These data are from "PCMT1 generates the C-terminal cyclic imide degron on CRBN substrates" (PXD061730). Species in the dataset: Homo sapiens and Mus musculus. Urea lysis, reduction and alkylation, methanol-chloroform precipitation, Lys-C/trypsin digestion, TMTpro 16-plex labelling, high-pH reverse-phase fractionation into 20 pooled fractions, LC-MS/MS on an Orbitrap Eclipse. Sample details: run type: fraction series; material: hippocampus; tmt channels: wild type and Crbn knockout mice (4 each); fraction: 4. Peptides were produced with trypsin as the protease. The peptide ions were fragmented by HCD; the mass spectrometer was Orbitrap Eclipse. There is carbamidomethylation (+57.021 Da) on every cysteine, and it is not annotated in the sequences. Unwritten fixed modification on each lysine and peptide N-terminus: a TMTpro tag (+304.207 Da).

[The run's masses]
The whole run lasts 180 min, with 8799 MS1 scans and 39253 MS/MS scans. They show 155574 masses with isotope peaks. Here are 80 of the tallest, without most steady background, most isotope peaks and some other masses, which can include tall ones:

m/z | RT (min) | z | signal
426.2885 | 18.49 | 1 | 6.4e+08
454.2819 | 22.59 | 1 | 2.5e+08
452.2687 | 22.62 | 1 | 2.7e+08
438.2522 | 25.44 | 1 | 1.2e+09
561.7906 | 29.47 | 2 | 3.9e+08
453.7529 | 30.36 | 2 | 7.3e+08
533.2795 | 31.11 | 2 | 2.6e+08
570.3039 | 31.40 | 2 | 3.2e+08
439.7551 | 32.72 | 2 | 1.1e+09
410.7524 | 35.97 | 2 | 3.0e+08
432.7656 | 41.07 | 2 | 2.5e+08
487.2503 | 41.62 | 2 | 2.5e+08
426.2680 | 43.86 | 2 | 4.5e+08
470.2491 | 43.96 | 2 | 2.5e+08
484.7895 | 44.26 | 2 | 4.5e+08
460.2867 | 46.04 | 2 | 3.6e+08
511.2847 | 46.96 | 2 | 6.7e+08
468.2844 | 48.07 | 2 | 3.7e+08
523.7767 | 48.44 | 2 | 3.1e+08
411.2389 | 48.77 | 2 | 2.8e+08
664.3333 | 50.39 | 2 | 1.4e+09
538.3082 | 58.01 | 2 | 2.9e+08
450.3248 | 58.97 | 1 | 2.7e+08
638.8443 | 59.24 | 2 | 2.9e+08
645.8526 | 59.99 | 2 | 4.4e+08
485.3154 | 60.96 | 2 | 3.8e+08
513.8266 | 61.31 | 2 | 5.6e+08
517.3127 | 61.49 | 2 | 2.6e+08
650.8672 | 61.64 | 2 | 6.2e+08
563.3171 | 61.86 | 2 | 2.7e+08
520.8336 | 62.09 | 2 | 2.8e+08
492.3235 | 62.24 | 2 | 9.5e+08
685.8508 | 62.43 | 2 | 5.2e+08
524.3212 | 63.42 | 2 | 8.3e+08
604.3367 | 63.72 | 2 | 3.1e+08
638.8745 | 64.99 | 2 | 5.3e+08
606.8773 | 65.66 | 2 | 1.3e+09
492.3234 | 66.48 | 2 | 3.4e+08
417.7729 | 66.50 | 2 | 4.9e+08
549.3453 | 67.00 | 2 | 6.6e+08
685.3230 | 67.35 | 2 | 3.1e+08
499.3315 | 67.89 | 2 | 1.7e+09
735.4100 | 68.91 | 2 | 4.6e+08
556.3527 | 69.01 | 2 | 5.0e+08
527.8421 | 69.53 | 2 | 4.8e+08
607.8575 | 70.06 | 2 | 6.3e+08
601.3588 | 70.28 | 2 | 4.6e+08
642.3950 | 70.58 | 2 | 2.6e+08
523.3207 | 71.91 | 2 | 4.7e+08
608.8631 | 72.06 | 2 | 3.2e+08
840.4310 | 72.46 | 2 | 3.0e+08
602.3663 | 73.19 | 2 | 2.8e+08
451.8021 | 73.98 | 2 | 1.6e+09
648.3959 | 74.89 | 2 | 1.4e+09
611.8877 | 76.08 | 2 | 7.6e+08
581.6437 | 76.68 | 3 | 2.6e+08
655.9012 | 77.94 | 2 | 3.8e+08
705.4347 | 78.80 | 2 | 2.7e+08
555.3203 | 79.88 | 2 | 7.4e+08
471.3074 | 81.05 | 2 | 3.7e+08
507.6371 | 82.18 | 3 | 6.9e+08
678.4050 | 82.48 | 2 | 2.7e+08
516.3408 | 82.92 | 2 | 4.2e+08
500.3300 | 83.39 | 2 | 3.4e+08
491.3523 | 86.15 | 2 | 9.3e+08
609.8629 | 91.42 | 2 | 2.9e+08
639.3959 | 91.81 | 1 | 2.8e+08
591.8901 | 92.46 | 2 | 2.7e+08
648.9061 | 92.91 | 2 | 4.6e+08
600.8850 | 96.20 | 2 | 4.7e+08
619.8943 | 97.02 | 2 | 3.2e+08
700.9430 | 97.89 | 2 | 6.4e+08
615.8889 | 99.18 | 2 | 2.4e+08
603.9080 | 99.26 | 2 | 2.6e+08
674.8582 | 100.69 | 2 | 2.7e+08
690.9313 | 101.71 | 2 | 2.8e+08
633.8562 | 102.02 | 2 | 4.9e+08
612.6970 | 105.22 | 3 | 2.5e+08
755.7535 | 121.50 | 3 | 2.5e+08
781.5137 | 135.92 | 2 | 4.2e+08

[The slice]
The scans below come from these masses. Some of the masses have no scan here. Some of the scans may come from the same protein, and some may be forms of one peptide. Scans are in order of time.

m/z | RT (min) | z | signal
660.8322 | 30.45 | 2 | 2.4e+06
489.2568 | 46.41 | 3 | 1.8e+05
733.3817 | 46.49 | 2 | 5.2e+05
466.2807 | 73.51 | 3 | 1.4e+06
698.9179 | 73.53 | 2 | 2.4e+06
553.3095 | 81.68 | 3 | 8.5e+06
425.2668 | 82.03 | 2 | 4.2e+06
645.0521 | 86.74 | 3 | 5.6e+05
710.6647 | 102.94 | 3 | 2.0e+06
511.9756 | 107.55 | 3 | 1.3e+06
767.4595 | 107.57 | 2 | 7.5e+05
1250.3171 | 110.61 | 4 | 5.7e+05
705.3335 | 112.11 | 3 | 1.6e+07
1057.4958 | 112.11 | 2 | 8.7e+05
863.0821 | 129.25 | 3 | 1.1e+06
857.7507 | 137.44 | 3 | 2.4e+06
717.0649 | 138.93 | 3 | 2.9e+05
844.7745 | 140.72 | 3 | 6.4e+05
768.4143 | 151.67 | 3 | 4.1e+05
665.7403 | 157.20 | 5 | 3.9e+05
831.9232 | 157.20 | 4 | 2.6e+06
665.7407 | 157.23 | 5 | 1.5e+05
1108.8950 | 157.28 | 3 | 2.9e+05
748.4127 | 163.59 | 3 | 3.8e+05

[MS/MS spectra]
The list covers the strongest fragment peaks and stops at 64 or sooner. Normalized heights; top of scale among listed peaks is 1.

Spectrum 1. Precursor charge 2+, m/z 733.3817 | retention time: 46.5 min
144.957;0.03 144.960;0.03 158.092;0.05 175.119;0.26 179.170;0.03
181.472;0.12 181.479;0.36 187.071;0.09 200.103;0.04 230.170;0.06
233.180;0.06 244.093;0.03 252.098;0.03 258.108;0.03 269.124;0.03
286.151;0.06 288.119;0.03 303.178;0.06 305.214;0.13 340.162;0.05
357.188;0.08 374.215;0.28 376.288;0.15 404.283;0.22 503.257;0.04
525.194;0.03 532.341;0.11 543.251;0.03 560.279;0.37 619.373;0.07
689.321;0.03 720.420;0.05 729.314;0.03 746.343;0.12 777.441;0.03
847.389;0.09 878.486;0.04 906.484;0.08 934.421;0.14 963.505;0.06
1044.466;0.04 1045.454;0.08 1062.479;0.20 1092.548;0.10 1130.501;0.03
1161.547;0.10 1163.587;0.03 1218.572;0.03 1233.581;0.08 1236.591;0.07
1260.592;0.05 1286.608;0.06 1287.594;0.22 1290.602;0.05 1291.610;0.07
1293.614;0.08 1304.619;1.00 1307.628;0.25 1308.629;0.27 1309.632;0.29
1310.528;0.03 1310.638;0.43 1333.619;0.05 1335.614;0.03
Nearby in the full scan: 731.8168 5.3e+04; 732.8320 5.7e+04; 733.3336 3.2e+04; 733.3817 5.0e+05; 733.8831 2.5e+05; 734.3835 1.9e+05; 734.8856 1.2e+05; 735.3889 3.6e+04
Candidate sequences:
1. VQSTGEGEAQR	near certain
Fragment ions: 158.092 y1-NH3, 175.119 y1, 244.093 int(GEG), 258.108 int(GEA), 286.151 y2-NH3, 288.119 int(TGE), 303.178 y2, 305.214 tag ion, 357.188 y3-NH3, 374.215 y3, 376.288 a1, 404.283 b1, 503.257 y4, 532.341 b2, 543.251 y5-NH3, 560.279 y5, 619.373 b3, 689.321 y6, 720.420 b4, 729.314 y7-NH3, 746.343 y7, 777.441 b5, 847.389 y8, 878.486 a6, 906.484 b6, 934.421 y9, 963.505 b7, 1044.466 y10-H2O, 1045.454 y10-NH3, 1062.479 y10, 1092.548 b8, 1163.587 b9

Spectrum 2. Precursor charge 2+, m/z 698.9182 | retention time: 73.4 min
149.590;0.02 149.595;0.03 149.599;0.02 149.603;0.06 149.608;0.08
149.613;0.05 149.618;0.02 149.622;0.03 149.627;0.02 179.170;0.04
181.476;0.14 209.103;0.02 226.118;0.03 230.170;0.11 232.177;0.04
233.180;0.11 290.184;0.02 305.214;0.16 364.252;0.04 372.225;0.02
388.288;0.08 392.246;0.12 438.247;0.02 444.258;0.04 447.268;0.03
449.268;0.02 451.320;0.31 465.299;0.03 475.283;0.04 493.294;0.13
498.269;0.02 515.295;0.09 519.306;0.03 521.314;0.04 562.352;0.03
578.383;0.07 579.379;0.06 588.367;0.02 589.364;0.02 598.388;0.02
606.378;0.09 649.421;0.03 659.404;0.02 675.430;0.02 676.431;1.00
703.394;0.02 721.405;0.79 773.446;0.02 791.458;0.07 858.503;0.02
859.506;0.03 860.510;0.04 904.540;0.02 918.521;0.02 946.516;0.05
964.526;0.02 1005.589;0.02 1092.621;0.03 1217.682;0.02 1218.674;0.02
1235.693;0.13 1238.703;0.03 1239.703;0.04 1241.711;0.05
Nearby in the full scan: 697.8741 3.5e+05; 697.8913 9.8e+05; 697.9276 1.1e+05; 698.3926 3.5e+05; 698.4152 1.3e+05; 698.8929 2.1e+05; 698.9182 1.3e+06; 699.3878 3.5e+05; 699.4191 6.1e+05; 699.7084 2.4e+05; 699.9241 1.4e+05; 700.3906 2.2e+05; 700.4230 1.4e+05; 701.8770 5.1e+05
Candidate sequences:
1. STLDPQK	near certain
Fragment ions: 226.118 int(PQ), 305.214 tag ion, 364.252 a1, 392.246 b1, 444.258 y5-NH3++, 451.320 y1, 465.299 a2, 475.283 b2-H2O, 493.294 b2, 562.352 y2-NH3, 578.383 a3, 579.379 y2, 588.367 b3-H2O, 606.378 b3, 659.404 y3-NH3, 676.431 y3, 703.394 b4-H2O, 721.405 b4, 773.446 y4-H2O, 791.458 y4, 904.540 y5, 918.521 a6, 946.516 b6, 1005.589 y6

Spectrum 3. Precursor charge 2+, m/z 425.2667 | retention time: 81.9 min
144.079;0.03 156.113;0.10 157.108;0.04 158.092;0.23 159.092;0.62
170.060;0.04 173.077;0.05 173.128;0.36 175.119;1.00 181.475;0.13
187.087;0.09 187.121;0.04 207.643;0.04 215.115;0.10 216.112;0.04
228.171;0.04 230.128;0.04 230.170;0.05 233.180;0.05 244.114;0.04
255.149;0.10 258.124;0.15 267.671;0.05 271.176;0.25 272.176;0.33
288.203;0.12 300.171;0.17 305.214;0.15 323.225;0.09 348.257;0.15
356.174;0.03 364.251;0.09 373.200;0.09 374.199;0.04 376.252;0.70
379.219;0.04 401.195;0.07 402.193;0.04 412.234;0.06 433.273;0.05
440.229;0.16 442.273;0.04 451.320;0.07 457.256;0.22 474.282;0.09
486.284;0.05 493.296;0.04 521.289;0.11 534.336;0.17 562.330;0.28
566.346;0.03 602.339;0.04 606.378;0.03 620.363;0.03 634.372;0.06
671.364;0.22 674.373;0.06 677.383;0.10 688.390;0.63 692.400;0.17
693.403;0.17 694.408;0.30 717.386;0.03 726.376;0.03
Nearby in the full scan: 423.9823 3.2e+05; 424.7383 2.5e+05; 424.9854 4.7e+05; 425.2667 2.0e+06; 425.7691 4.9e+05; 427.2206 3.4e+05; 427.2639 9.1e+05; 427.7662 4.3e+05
Candidate sequences: not identified

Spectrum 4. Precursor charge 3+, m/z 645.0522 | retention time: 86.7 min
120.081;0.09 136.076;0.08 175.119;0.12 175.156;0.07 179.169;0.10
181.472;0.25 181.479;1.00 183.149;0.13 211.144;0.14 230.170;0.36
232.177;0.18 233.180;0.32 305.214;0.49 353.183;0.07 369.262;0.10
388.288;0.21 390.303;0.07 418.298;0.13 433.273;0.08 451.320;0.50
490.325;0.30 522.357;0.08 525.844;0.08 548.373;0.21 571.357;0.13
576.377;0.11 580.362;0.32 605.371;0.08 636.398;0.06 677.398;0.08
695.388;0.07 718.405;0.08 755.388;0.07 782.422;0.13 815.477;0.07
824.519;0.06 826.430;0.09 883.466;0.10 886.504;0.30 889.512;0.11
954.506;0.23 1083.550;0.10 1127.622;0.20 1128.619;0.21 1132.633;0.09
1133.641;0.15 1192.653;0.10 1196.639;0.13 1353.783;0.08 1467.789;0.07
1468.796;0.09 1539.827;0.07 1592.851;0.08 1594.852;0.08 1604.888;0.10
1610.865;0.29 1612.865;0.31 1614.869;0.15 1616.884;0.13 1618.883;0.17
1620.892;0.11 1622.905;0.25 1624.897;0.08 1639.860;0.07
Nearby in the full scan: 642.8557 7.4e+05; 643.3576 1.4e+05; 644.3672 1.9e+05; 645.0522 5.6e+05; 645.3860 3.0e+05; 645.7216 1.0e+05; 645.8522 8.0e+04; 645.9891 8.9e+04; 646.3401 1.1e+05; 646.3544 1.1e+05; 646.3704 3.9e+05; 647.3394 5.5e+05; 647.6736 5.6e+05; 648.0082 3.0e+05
Candidate sequences:
1. KLEATSDEK	near certain
Fragment ions: 305.214 tag ion, 369.262 b1++, 451.320 y1, 490.325 b3++, 525.844 b4++, 580.362 y2, 677.398 b7++, 695.388 y3, 782.422 y4, 883.466 y5, 954.506 y6, 1083.550 y7, 1196.639 y8, 1353.783 b7

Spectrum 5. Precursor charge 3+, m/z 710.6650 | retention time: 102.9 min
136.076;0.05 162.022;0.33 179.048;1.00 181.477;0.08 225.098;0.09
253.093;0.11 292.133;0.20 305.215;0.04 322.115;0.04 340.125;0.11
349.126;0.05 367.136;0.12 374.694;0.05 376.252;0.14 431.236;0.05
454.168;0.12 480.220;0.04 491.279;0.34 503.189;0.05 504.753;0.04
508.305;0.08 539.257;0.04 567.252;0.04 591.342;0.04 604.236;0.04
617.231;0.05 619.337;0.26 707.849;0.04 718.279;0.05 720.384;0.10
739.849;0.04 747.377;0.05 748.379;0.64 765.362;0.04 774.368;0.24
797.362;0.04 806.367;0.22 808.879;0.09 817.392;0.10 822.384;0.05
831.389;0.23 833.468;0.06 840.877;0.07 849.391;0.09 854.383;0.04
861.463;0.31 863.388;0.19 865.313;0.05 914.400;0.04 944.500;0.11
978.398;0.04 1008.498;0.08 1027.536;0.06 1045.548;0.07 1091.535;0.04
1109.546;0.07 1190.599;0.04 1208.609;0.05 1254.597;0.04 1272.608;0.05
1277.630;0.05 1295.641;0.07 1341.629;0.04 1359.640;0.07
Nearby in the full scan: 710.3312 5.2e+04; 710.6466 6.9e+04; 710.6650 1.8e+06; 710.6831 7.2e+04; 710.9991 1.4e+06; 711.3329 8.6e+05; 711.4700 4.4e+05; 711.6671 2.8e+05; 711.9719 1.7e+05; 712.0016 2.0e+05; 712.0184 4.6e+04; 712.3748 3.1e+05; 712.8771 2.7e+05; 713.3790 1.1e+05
Candidate sequences:
1. ADQELM(+15.99)TYSHDNIIC	near certain
Fragment ions: 136.076 Imm-Y, 179.048 y1, 225.098 int(SH), 253.093 int(HD), 292.133 y2, 305.215 tag ion, 322.115 int(SHD-H2O), 340.125 int(SHD), 367.136 int(HDN), 376.252 b1, 454.168 int(SHDN), 480.220 int(HDNI), 491.279 b2, 503.189 int(YSHD), 591.342 a3, 619.337 b3, 720.384 a4, 739.849 b10-H2O++, 748.379 b4, 797.362 b11-H2O++, 806.367 b11++, 833.468 a5, 854.383 b12-H2O++, 861.463 b5, 863.388 b12++, 944.500 b6-CH4SO, 1008.498 b6, 1045.548 b7-CH4SO, 1091.535 b7-H2O, 1109.546 b7, 1208.609 b8-CH4SO, 1254.597 b8-H2O, 1272.608 b8, 1295.641 b9-CH4SO, 1341.629 b9-H2O, 1359.640 b9

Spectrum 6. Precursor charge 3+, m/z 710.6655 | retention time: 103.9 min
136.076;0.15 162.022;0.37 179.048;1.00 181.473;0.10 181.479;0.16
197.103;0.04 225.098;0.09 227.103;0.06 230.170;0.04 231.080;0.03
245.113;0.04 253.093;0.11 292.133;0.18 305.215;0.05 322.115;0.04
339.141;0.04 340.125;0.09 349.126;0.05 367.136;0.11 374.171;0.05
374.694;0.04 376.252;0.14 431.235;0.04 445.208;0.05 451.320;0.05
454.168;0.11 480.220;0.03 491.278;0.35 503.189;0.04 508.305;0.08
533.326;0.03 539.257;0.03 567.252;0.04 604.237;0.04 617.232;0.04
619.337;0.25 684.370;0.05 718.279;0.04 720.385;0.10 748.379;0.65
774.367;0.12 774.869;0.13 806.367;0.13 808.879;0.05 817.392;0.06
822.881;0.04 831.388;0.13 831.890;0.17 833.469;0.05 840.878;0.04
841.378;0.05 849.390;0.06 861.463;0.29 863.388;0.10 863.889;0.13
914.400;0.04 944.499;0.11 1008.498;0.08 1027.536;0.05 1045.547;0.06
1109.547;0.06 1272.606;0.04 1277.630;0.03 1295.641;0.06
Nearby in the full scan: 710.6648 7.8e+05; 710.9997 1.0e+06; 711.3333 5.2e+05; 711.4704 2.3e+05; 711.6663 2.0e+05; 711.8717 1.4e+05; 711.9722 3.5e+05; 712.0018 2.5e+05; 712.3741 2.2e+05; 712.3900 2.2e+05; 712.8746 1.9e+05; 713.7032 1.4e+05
The same precursor as scan 5. Shared peaks include that scan's b5, b6, b7, b8, b11++, b12++, y1 and y2.
Candidate sequences:
1. ADQELM(+15.99)TYSHDNIIC	near certain
Fragment ions: 136.076 Imm-Y, 179.048 y1, 197.103 int(SH-CO), 225.098 int(SH), 253.093 int(HD), 292.133 y2, 305.215 tag ion, 322.115 int(SHD-H2O), 340.125 int(SHD), 367.136 int(HDN), 376.252 b1, 454.168 int(SHDN), 480.220 int(HDNI), 491.278 b2, 503.189 int(YSHD), 619.337 b3, 720.385 a4, 748.379 b4, 806.367 b11++, 833.469 a5, 861.463 b5, 863.388 b12++, 863.889 b12++ isotope, 944.499 b6-CH4SO, 1008.498 b6, 1045.547 b7-CH4SO, 1109.547 b7, 1272.606 b8, 1295.641 b9-CH4SO

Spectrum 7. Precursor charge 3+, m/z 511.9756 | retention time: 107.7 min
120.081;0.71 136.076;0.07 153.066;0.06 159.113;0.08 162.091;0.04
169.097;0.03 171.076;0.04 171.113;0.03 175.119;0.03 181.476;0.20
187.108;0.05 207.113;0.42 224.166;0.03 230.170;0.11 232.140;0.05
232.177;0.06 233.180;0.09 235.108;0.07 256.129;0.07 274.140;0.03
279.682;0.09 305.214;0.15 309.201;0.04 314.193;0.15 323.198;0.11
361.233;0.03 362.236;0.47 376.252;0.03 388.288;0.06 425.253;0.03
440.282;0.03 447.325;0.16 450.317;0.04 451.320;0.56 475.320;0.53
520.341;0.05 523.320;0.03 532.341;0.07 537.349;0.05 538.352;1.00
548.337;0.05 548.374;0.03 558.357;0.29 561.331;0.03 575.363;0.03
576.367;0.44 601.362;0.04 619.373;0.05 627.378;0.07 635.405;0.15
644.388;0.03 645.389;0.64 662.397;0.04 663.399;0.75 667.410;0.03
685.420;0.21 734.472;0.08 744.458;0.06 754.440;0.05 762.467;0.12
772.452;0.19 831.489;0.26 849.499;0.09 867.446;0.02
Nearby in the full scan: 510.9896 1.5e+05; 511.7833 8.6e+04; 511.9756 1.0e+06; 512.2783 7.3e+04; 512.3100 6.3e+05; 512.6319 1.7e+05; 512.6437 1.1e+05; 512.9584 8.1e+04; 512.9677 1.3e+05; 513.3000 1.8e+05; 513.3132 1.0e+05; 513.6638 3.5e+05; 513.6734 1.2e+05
Candidate sequences:
1. GITSVSFSK	near certain
Fragment ions: 120.081 Imm-F, 159.113 int(SV-CO), 169.097 int(SV-H2O), 187.108 int(SV), 207.113 int(SF-CO), 235.108 int(SF), 256.129 int(SVS-H2O), 274.140 int(SVS), 305.214 tag ion, 362.236 b1, 447.325 a2, 451.320 y1, 475.320 b2, 520.341 y2-H2O, 538.352 y2, 548.374 a3, 558.357 b3-H2O, 576.367 b3, 635.405 a4, 645.389 b4-H2O, 663.399 b4, 667.410 y3-H2O, 685.420 y3, 734.472 a5, 744.458 b5-H2O, 754.440 y4-H2O, 762.467 b5, 772.452 y4, 831.489 b6-H2O, 849.499 b6

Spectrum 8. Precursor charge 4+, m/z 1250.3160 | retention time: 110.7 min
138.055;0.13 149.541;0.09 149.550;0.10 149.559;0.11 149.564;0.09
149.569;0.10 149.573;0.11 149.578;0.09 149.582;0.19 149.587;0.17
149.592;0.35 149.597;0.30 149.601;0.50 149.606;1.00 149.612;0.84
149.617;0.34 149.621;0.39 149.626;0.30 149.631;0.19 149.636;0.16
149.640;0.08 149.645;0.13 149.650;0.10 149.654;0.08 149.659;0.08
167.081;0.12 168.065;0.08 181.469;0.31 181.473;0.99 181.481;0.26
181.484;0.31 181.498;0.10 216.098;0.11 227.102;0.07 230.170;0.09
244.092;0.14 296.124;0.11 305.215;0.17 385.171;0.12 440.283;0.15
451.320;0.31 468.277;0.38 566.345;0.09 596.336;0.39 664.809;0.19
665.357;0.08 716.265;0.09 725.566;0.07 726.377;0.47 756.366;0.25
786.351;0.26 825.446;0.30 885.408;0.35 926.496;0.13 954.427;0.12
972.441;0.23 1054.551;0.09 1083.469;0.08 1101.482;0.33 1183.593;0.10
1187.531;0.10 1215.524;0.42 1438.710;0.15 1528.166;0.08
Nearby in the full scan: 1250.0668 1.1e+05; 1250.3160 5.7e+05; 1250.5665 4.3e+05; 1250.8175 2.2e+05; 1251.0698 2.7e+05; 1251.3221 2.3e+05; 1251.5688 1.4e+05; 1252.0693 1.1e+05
Candidate sequences:
1. YQCESENLNEVASDASPESQNCSVALQEDPSAEQTVCDK with an M+1 precursor	likely
2. YQCESENLNEVASDASPESQN(+0.98)CSVALQEDPSAEQTVCDK	long shot
Fragment ions, taking the likeliest candidate: 305.215 tag ion, 385.171 int(ASPE), 440.283 a1, 451.320 y1, 468.277 b1, 566.345 y2, 596.336 b2, 716.265 int(PESQNC), 726.377 y3, 756.366 b3, 825.446 y4, 885.408 b4, 926.496 y5, 954.427 b5-H2O, 972.441 b5, 1054.551 y6, 1083.469 b6-H2O, 1101.482 b6, 1183.593 y7, 1187.531 a7, 1215.524 b7, 1438.710 y10

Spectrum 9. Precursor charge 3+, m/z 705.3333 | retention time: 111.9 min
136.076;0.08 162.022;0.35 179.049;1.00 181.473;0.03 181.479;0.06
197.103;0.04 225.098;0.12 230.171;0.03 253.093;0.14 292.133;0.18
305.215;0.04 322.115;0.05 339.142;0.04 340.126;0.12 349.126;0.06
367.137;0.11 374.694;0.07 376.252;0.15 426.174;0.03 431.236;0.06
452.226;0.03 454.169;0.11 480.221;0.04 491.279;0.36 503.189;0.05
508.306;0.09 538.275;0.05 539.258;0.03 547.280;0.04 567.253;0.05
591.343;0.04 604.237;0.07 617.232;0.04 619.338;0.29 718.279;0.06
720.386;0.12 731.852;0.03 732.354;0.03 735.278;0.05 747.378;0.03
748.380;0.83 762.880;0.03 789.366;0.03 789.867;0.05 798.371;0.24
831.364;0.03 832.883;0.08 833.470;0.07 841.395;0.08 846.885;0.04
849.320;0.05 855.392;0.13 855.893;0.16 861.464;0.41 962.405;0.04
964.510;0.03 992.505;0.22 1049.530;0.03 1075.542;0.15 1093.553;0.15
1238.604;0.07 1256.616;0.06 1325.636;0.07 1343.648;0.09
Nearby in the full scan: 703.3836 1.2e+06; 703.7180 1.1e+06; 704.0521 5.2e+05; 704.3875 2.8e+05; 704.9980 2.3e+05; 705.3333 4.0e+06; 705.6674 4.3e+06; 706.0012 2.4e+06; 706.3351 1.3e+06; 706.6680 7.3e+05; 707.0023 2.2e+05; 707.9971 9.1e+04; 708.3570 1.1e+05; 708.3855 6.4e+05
Compared with scan 5, the neutral mass is about 16.00 Da lighter. Shared peaks include that scan's b1, b2, b3, b4, b5, y1 and y2. Moved by the same mass, divided by the ion's charge: that scan's b6 to 992.505, b7 to 1093.553, b8 to 1256.616, b9 to 1343.648, b11++ to 798.371.
Candidate sequences:
1. ADQELMTYSHDNIIC	near certain
Fragment ions: 136.076 Imm-Y, 179.049 y1, 197.103 int(SH-CO), 225.098 int(SH), 253.093 int(HD), 292.133 y2, 305.215 tag ion, 322.115 int(SHD-H2O), 340.126 int(SHD), 367.137 int(HDN), 376.252 b1, 454.169 int(SHDN), 480.221 int(HDNI), 491.279 b2, 503.189 int(YSHD), 591.343 a3, 619.338 b3, 720.386 a4, 731.852 b10-H2O++, 732.354 b10-H2O++ isotope, 748.380 b4, 789.366 b11-H2O++, 789.867 b11-H2O++ isotope, 798.371 b11++, 833.470 a5, 846.885 b12-NH3++, 855.392 b12++, 855.893 b12++ isotope, 861.464 b5, 964.510 a6, 992.505 b6, 1075.542 b7-H2O, 1093.553 b7, 1238.604 b8-H2O, 1256.616 b8, 1325.636 b9-H2O, 1343.648 b9

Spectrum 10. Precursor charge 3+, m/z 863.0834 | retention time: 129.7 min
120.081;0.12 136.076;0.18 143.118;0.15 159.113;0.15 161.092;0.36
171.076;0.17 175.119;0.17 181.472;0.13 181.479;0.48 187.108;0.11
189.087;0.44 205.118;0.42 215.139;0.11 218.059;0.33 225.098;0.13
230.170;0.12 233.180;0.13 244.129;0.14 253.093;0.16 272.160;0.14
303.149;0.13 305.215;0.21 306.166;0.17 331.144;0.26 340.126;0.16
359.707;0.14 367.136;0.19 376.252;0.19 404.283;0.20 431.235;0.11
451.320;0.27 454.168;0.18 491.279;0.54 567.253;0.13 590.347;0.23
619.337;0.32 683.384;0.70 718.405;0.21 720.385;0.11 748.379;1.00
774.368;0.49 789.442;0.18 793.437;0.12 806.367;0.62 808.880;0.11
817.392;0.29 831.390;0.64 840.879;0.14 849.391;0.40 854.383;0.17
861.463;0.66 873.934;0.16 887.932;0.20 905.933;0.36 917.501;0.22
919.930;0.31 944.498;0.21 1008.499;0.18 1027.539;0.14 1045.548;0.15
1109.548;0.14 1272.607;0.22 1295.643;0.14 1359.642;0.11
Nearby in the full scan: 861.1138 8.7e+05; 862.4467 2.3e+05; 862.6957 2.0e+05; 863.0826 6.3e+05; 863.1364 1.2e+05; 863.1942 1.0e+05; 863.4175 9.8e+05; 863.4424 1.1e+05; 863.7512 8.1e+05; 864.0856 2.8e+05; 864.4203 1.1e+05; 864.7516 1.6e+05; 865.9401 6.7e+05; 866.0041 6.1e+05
Against scan 6, the neutral mass is about 457.25 Da heavier. Recurring here: scan 6's b2, b3, b4, b5, b6, b7, b8 and b11++.
Candidate sequences:
1. ADQELM(+15.99)TYSHDNIICGITSV	near certain
Fragment ions: 136.076 Imm-Y, 187.108 y2-H2O, 205.118 y2, 272.160 int(GIT), 305.215 tag ion, 306.166 y3, 331.144 int(ICG), 340.126 int(SHD), 367.136 int(HDN), 376.252 b1, 454.168 int(SHDN), 491.279 b2, 619.337 b3, 720.385 a4, 748.379 b4, 806.367 b11++, 854.383 b12-H2O++, 861.463 b5, 919.930 b13++, 944.498 b6-CH4SO, 1008.499 b6, 1045.548 b7-CH4SO, 1109.548 b7, 1272.607 b8, 1295.643 b9-CH4SO, 1359.642 b9

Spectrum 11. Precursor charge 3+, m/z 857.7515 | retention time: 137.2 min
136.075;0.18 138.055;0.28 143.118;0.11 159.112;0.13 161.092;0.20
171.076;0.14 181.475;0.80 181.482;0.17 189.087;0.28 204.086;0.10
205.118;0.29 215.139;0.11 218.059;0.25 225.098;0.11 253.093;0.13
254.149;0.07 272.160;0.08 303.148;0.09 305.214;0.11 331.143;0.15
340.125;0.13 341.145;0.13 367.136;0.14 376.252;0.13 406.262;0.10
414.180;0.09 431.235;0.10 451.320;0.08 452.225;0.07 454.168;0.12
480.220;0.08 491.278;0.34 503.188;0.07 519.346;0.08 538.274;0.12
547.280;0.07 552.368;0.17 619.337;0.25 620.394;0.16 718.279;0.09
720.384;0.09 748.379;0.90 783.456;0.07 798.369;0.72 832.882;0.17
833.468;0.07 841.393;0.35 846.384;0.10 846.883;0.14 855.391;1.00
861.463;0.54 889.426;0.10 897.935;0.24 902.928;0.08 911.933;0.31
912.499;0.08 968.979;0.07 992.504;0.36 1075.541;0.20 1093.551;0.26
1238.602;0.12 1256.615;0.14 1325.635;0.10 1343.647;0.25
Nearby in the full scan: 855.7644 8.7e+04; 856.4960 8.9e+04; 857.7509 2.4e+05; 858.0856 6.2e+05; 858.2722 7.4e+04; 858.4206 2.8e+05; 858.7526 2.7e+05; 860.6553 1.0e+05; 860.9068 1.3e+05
Relative to scan 10, the neutral mass is about 16.00 Da lighter. Recurring here: that scan's b1, b2, b3, b4, b5 and y2. Moved by the same mass, divided by the ion's charge: that scan's b6 to 992.504, b7 to 1093.551, b8 to 1256.615, b9 to 1343.647, b11++ to 798.369.
Candidate sequences:
1. ADQELMTYSHDNIICGITSV	near certain
Fragment ions: 136.075 Imm-Y, 161.092 int(TS-CO), 171.076 int(TS-H2O), 189.087 int(TS), 205.118 y2, 215.139 int(IT), 218.059 int(CG), 225.098 int(SH), 253.093 int(HD), 254.149 int(GIT-H2O), 272.160 int(GIT), 305.214 tag ion, 331.143 int(ICG), 340.125 int(SHD), 367.136 int(HDN), 376.252 b1, 454.168 int(SHDN), 480.220 int(HDNI), 491.278 b2, 503.188 int(YSHD), 619.337 b3, 720.384 a4, 748.379 b4, 798.369 b11++, 833.468 a5, 846.384 b12-H2O++, 846.883 b12-NH3++, 855.391 b12++, 861.463 b5, 902.928 b13-H2O++, 911.933 b13++, 992.504 b6, 1075.541 b7-H2O, 1093.551 b7, 1238.602 b8-H2O, 1256.615 b8, 1325.635 b9-H2O, 1343.647 b9

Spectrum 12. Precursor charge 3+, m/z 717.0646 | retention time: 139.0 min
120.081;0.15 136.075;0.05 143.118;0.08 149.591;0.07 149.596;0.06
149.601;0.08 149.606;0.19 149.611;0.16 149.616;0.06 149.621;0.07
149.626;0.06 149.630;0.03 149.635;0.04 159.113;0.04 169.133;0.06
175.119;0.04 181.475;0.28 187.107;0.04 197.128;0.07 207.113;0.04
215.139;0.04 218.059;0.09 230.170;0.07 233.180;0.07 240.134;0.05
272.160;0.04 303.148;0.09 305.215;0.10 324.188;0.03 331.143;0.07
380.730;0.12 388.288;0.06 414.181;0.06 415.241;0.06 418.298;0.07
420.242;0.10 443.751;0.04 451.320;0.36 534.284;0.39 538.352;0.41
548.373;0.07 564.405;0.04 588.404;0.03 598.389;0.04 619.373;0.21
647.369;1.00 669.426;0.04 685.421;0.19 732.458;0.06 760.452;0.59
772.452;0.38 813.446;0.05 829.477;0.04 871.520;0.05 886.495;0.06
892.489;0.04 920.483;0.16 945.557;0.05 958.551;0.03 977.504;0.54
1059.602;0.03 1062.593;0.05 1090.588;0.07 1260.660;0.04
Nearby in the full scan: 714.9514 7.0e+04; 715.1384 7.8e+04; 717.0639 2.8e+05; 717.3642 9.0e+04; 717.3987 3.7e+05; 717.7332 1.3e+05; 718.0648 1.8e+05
Compared with scan 7, the neutral mass is about 615.27 Da heavier. The peaks in common include scan 7's y1, y2, y3 and y4. Moved by the same mass: scan 7's b1 to 977.504 (b6 here), b2 to 1090.588 (b7 here).
Candidate sequences:
1. DNIICGITSVSFSK	near certain
Fragment ions: 120.081 Imm-F, 159.113 int(SV-CO), 187.107 int(SV), 197.128 int(IT-H2O), 215.139 int(IT), 218.059 int(CG), 272.160 int(GIT), 305.215 tag ion, 331.143 int(ICG), 420.242 b1, 451.320 y1, 534.284 b2, 538.352 y2, 619.373 a3, 647.369 b3, 685.421 y3, 732.458 a4, 760.452 b4, 772.452 y4, 871.520 y5, 892.489 a5, 920.483 b5, 958.551 y6, 977.504 b6, 1059.602 y7, 1062.593 a7, 1090.588 b7, 1260.660 b9-H2O

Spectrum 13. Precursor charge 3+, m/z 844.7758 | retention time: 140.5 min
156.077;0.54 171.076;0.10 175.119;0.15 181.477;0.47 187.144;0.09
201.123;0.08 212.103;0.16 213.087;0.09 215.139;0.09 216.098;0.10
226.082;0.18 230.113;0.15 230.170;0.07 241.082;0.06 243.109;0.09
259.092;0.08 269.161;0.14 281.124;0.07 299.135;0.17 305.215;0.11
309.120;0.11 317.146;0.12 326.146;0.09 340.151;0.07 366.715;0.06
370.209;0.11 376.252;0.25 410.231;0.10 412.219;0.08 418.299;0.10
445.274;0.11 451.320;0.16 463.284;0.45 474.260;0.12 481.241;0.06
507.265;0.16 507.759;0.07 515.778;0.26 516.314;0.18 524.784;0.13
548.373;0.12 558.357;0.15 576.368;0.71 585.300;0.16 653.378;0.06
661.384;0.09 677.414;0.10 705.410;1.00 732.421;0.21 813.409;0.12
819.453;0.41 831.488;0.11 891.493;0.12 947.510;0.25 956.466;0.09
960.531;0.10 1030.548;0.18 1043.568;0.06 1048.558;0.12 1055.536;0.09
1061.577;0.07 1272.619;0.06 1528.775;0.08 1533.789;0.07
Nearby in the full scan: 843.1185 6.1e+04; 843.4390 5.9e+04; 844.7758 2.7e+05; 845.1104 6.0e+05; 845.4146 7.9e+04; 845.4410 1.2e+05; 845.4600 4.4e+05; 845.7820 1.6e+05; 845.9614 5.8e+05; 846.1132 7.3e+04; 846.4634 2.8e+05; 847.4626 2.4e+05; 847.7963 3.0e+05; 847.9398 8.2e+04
Candidate sequences:
1. ASLENQTLSTQVEELSQTLH	near certain
Fragment ions: 156.077 y1, 187.144 int(TL-CO), 201.123 int(SL), 212.103 int(QT-H2O), 215.139 int(TL), 216.098 int(SQ), 230.113 int(QT), 241.082 int(EE-H2O), 243.109 int(NQ), 259.092 int(EE), 269.161 y2, 299.135 int(STQ-H2O), 305.215 tag ion, 317.146 int(STQ), 370.209 y3, 376.252 b1, 445.274 b2-H2O, 463.284 b2, 481.241 y4-NH3, 548.373 a3, 558.357 b3-H2O, 576.368 b3, 585.300 y5, 677.414 a4, 705.410 b4, 819.453 b5, 947.510 b6, 956.466 y8, 1030.548 b7-H2O, 1048.558 b7, 1055.536 y9

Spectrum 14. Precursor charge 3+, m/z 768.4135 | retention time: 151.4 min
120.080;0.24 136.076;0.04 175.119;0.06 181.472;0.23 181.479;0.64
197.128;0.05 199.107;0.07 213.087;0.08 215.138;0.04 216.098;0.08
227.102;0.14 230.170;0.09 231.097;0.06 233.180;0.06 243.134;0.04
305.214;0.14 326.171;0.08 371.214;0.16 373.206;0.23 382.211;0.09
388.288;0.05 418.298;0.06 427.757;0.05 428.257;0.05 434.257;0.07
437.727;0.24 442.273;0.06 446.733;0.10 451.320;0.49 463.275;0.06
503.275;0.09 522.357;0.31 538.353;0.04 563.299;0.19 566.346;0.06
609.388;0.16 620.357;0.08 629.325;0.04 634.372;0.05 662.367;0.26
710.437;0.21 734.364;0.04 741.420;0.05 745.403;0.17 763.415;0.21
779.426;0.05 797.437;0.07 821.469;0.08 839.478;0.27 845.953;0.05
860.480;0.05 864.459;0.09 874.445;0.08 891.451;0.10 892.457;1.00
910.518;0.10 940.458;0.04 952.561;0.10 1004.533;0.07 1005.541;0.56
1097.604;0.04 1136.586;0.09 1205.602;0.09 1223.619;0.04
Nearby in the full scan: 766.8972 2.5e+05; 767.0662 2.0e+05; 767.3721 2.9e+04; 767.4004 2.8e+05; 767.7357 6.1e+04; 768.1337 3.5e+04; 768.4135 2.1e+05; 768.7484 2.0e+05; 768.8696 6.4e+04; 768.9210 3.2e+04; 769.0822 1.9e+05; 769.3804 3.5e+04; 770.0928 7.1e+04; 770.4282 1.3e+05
Candidate sequences:
1. EEVTELMSQIETSAK	near certain
Fragment ions: 213.087 int(TE-H2O), 215.138 int(EL-CO), 216.098 int(SQ), 231.097 int(TE), 243.134 int(EL), 305.214 tag ion, 434.257 b1, 451.320 y1, 522.357 y2, 563.299 b2, 609.388 y3, 634.372 a3, 662.367 b3, 710.437 y4, 745.403 b4-H2O, 763.415 b4, 821.469 y5-H2O, 839.478 y5, 864.459 a5, 874.445 b5-H2O, 892.457 b5, 952.561 y6, 1005.541 b6, 1136.586 b7, 1205.602 b8-H2O, 1223.619 b8

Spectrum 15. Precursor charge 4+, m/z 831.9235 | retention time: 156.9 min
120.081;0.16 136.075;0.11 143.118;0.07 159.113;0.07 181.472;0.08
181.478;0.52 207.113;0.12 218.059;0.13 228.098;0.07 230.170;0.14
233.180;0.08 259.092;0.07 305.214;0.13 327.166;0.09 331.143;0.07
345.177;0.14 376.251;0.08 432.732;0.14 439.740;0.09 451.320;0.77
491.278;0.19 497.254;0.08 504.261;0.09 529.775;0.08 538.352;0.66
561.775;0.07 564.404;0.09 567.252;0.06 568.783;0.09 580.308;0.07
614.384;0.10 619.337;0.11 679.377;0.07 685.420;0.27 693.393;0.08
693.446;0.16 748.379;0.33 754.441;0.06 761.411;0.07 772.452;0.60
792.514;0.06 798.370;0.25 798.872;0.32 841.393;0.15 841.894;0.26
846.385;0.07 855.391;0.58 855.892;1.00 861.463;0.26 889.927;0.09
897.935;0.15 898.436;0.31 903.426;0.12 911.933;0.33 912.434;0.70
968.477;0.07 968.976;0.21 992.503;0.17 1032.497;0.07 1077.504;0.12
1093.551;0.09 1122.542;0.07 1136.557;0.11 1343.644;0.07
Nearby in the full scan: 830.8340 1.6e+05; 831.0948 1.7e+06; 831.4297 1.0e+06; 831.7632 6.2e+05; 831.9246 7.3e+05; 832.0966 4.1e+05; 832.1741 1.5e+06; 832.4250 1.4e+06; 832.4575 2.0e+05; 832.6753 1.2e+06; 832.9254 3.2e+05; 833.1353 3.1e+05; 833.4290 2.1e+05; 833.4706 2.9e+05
Against scan 11, the neutral mass is about 753.43 Da heavier. Recurring here: scan 11's b4, b5, b6, b7, b9, b11++, b12++ and b13++.
Candidate sequences:
1. ADQELMTYSHDNIICGITSVSFSK	near certain
Fragment ions: 120.081 Imm-F, 136.075 Imm-Y, 218.059 int(CG), 305.214 tag ion, 331.143 int(ICG), 376.251 b1, 451.320 y1, 491.278 b2, 538.352 y2, 619.337 b3, 685.420 y3, 748.379 b4, 754.441 y4-H2O, 772.452 y4, 798.370 b11++, 798.872 b11++ isotope, 846.385 b12-H2O++, 855.391 b12++, 855.892 b12++ isotope, 861.463 b5, 903.426 b13-NH3++, 911.933 b13++, 912.434 b13++ isotope, 968.477 b14++, 992.503 b6, 1093.551 b7, 1343.644 b9

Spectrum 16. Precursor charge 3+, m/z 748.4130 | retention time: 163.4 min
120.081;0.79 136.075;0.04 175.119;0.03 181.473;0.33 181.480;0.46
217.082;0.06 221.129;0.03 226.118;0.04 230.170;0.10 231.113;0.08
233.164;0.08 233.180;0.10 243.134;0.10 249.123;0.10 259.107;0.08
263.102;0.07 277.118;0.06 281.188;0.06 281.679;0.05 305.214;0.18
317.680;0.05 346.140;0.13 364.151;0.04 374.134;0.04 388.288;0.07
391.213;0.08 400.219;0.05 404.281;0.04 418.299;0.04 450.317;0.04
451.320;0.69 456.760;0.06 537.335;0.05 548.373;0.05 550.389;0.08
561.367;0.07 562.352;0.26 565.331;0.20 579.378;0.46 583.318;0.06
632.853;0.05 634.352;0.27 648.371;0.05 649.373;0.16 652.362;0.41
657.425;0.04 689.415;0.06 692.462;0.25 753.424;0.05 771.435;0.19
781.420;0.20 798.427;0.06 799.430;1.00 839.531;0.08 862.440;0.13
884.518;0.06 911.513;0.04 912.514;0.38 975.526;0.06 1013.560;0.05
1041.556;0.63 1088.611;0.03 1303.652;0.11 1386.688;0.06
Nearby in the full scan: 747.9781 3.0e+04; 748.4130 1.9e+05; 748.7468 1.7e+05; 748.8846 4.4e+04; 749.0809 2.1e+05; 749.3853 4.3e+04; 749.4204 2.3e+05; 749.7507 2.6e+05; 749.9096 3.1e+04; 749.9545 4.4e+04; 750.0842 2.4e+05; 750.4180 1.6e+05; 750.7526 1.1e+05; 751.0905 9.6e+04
Candidate sequences:
1. PYSFIEFDTFIQK	near certain
Fragment ions: 120.081 Imm-F, 136.075 Imm-Y, 217.082 int(DT), 221.129 int(TF-CO), 231.113 int(TF-H2O), 243.134 int(IE), 249.123 int(TF), 259.107 int(EF-H2O), 263.102 int(FD), 277.118 int(EF), 281.679 y2-NH3++, 305.214 tag ion, 346.140 int(FDT-H2O), 364.151 int(FDT), 451.320 y1, 537.335 a2, 561.367 y2-H2O, 562.352 y2-NH3, 565.331 b2, 579.378 y2, 634.352 b3-H2O, 652.362 b3, 692.462 y3, 771.435 a4, 781.420 b4-H2O, 799.430 b4, 839.531 y4, 884.518 a5, 912.514 b5, 1013.560 a6, 1041.556 b6, 1303.652 b8, 1386.688 b9-H2O

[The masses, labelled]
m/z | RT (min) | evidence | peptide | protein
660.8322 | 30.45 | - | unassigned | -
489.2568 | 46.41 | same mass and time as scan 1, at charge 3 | VQSTGEGEAQR | Fam91a1
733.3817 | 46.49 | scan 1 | VQSTGEGEAQR | Fam91a1
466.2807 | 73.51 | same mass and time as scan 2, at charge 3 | STLDPQK | Fam91a1
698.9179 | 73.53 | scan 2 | STLDPQK | Fam91a1
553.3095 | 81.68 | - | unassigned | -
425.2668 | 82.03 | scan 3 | unassigned | -
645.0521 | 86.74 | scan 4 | KLEATSDEK | Gcc2
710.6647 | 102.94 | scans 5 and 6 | ADQELM(+15.99)TYSHDNIIC | Gnb1
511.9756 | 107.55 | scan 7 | GITSVSFSK | Gnb1
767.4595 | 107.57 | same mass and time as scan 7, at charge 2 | GITSVSFSK | Gnb1
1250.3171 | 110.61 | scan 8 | YQCESENLNEVASDASPESQNCSVALQEDPSAEQTVCDK with an M+1 precursor (uncertain) | Gcc2, if the peptide is right
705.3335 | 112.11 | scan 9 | ADQELMTYSHDNIIC | Gnb1
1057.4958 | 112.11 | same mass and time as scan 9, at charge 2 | ADQELMTYSHDNIIC | Gnb1
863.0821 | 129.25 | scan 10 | ADQELM(+15.99)TYSHDNIICGITSV | Gnb1
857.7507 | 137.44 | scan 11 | ADQELMTYSHDNIICGITSV | Gnb1
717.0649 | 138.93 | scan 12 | DNIICGITSVSFSK | Gnb1
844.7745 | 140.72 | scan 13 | ASLENQTLSTQVEELSQTLH | Gcc2
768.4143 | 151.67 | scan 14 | EEVTELMSQIETSAK | Gcc2
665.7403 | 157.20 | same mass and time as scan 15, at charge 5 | ADQELMTYSHDNIICGITSVSFSK | Gnb1
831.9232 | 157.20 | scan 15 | ADQELMTYSHDNIICGITSVSFSK | Gnb1
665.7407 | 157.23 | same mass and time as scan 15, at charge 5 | ADQELMTYSHDNIICGITSVSFSK | Gnb1
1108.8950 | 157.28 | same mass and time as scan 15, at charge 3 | ADQELMTYSHDNIICGITSVSFSK | Gnb1
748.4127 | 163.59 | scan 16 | PYSFIEFDTFIQK | Sec22b

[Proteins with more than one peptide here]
- Scans 1 and 2: 2 peptides of Protein FAM91A1 (Fam91a1, Q3UVG3). These scans cover residues 322-328 and 427-437 of its 837 residues.
- Scans 4, 13 and 14: 3 peptides of GRIP and coiled-coil domain-containing protein 2 (Gcc2, Q8CHG3). These scans cover residues 203-211, 249-263 and 862-881 of its 1680 residues. Scan 8 may belong here too.
- Scans 5, 6, 7, 9, 10, 11, 12 and 15: 5 peptides of Guanine nucleotide-binding protein G(I)/G(S)/G(T) subunit beta-1 (Gnb1, P62874). These scans cover residues 257-280 of its 340 residues.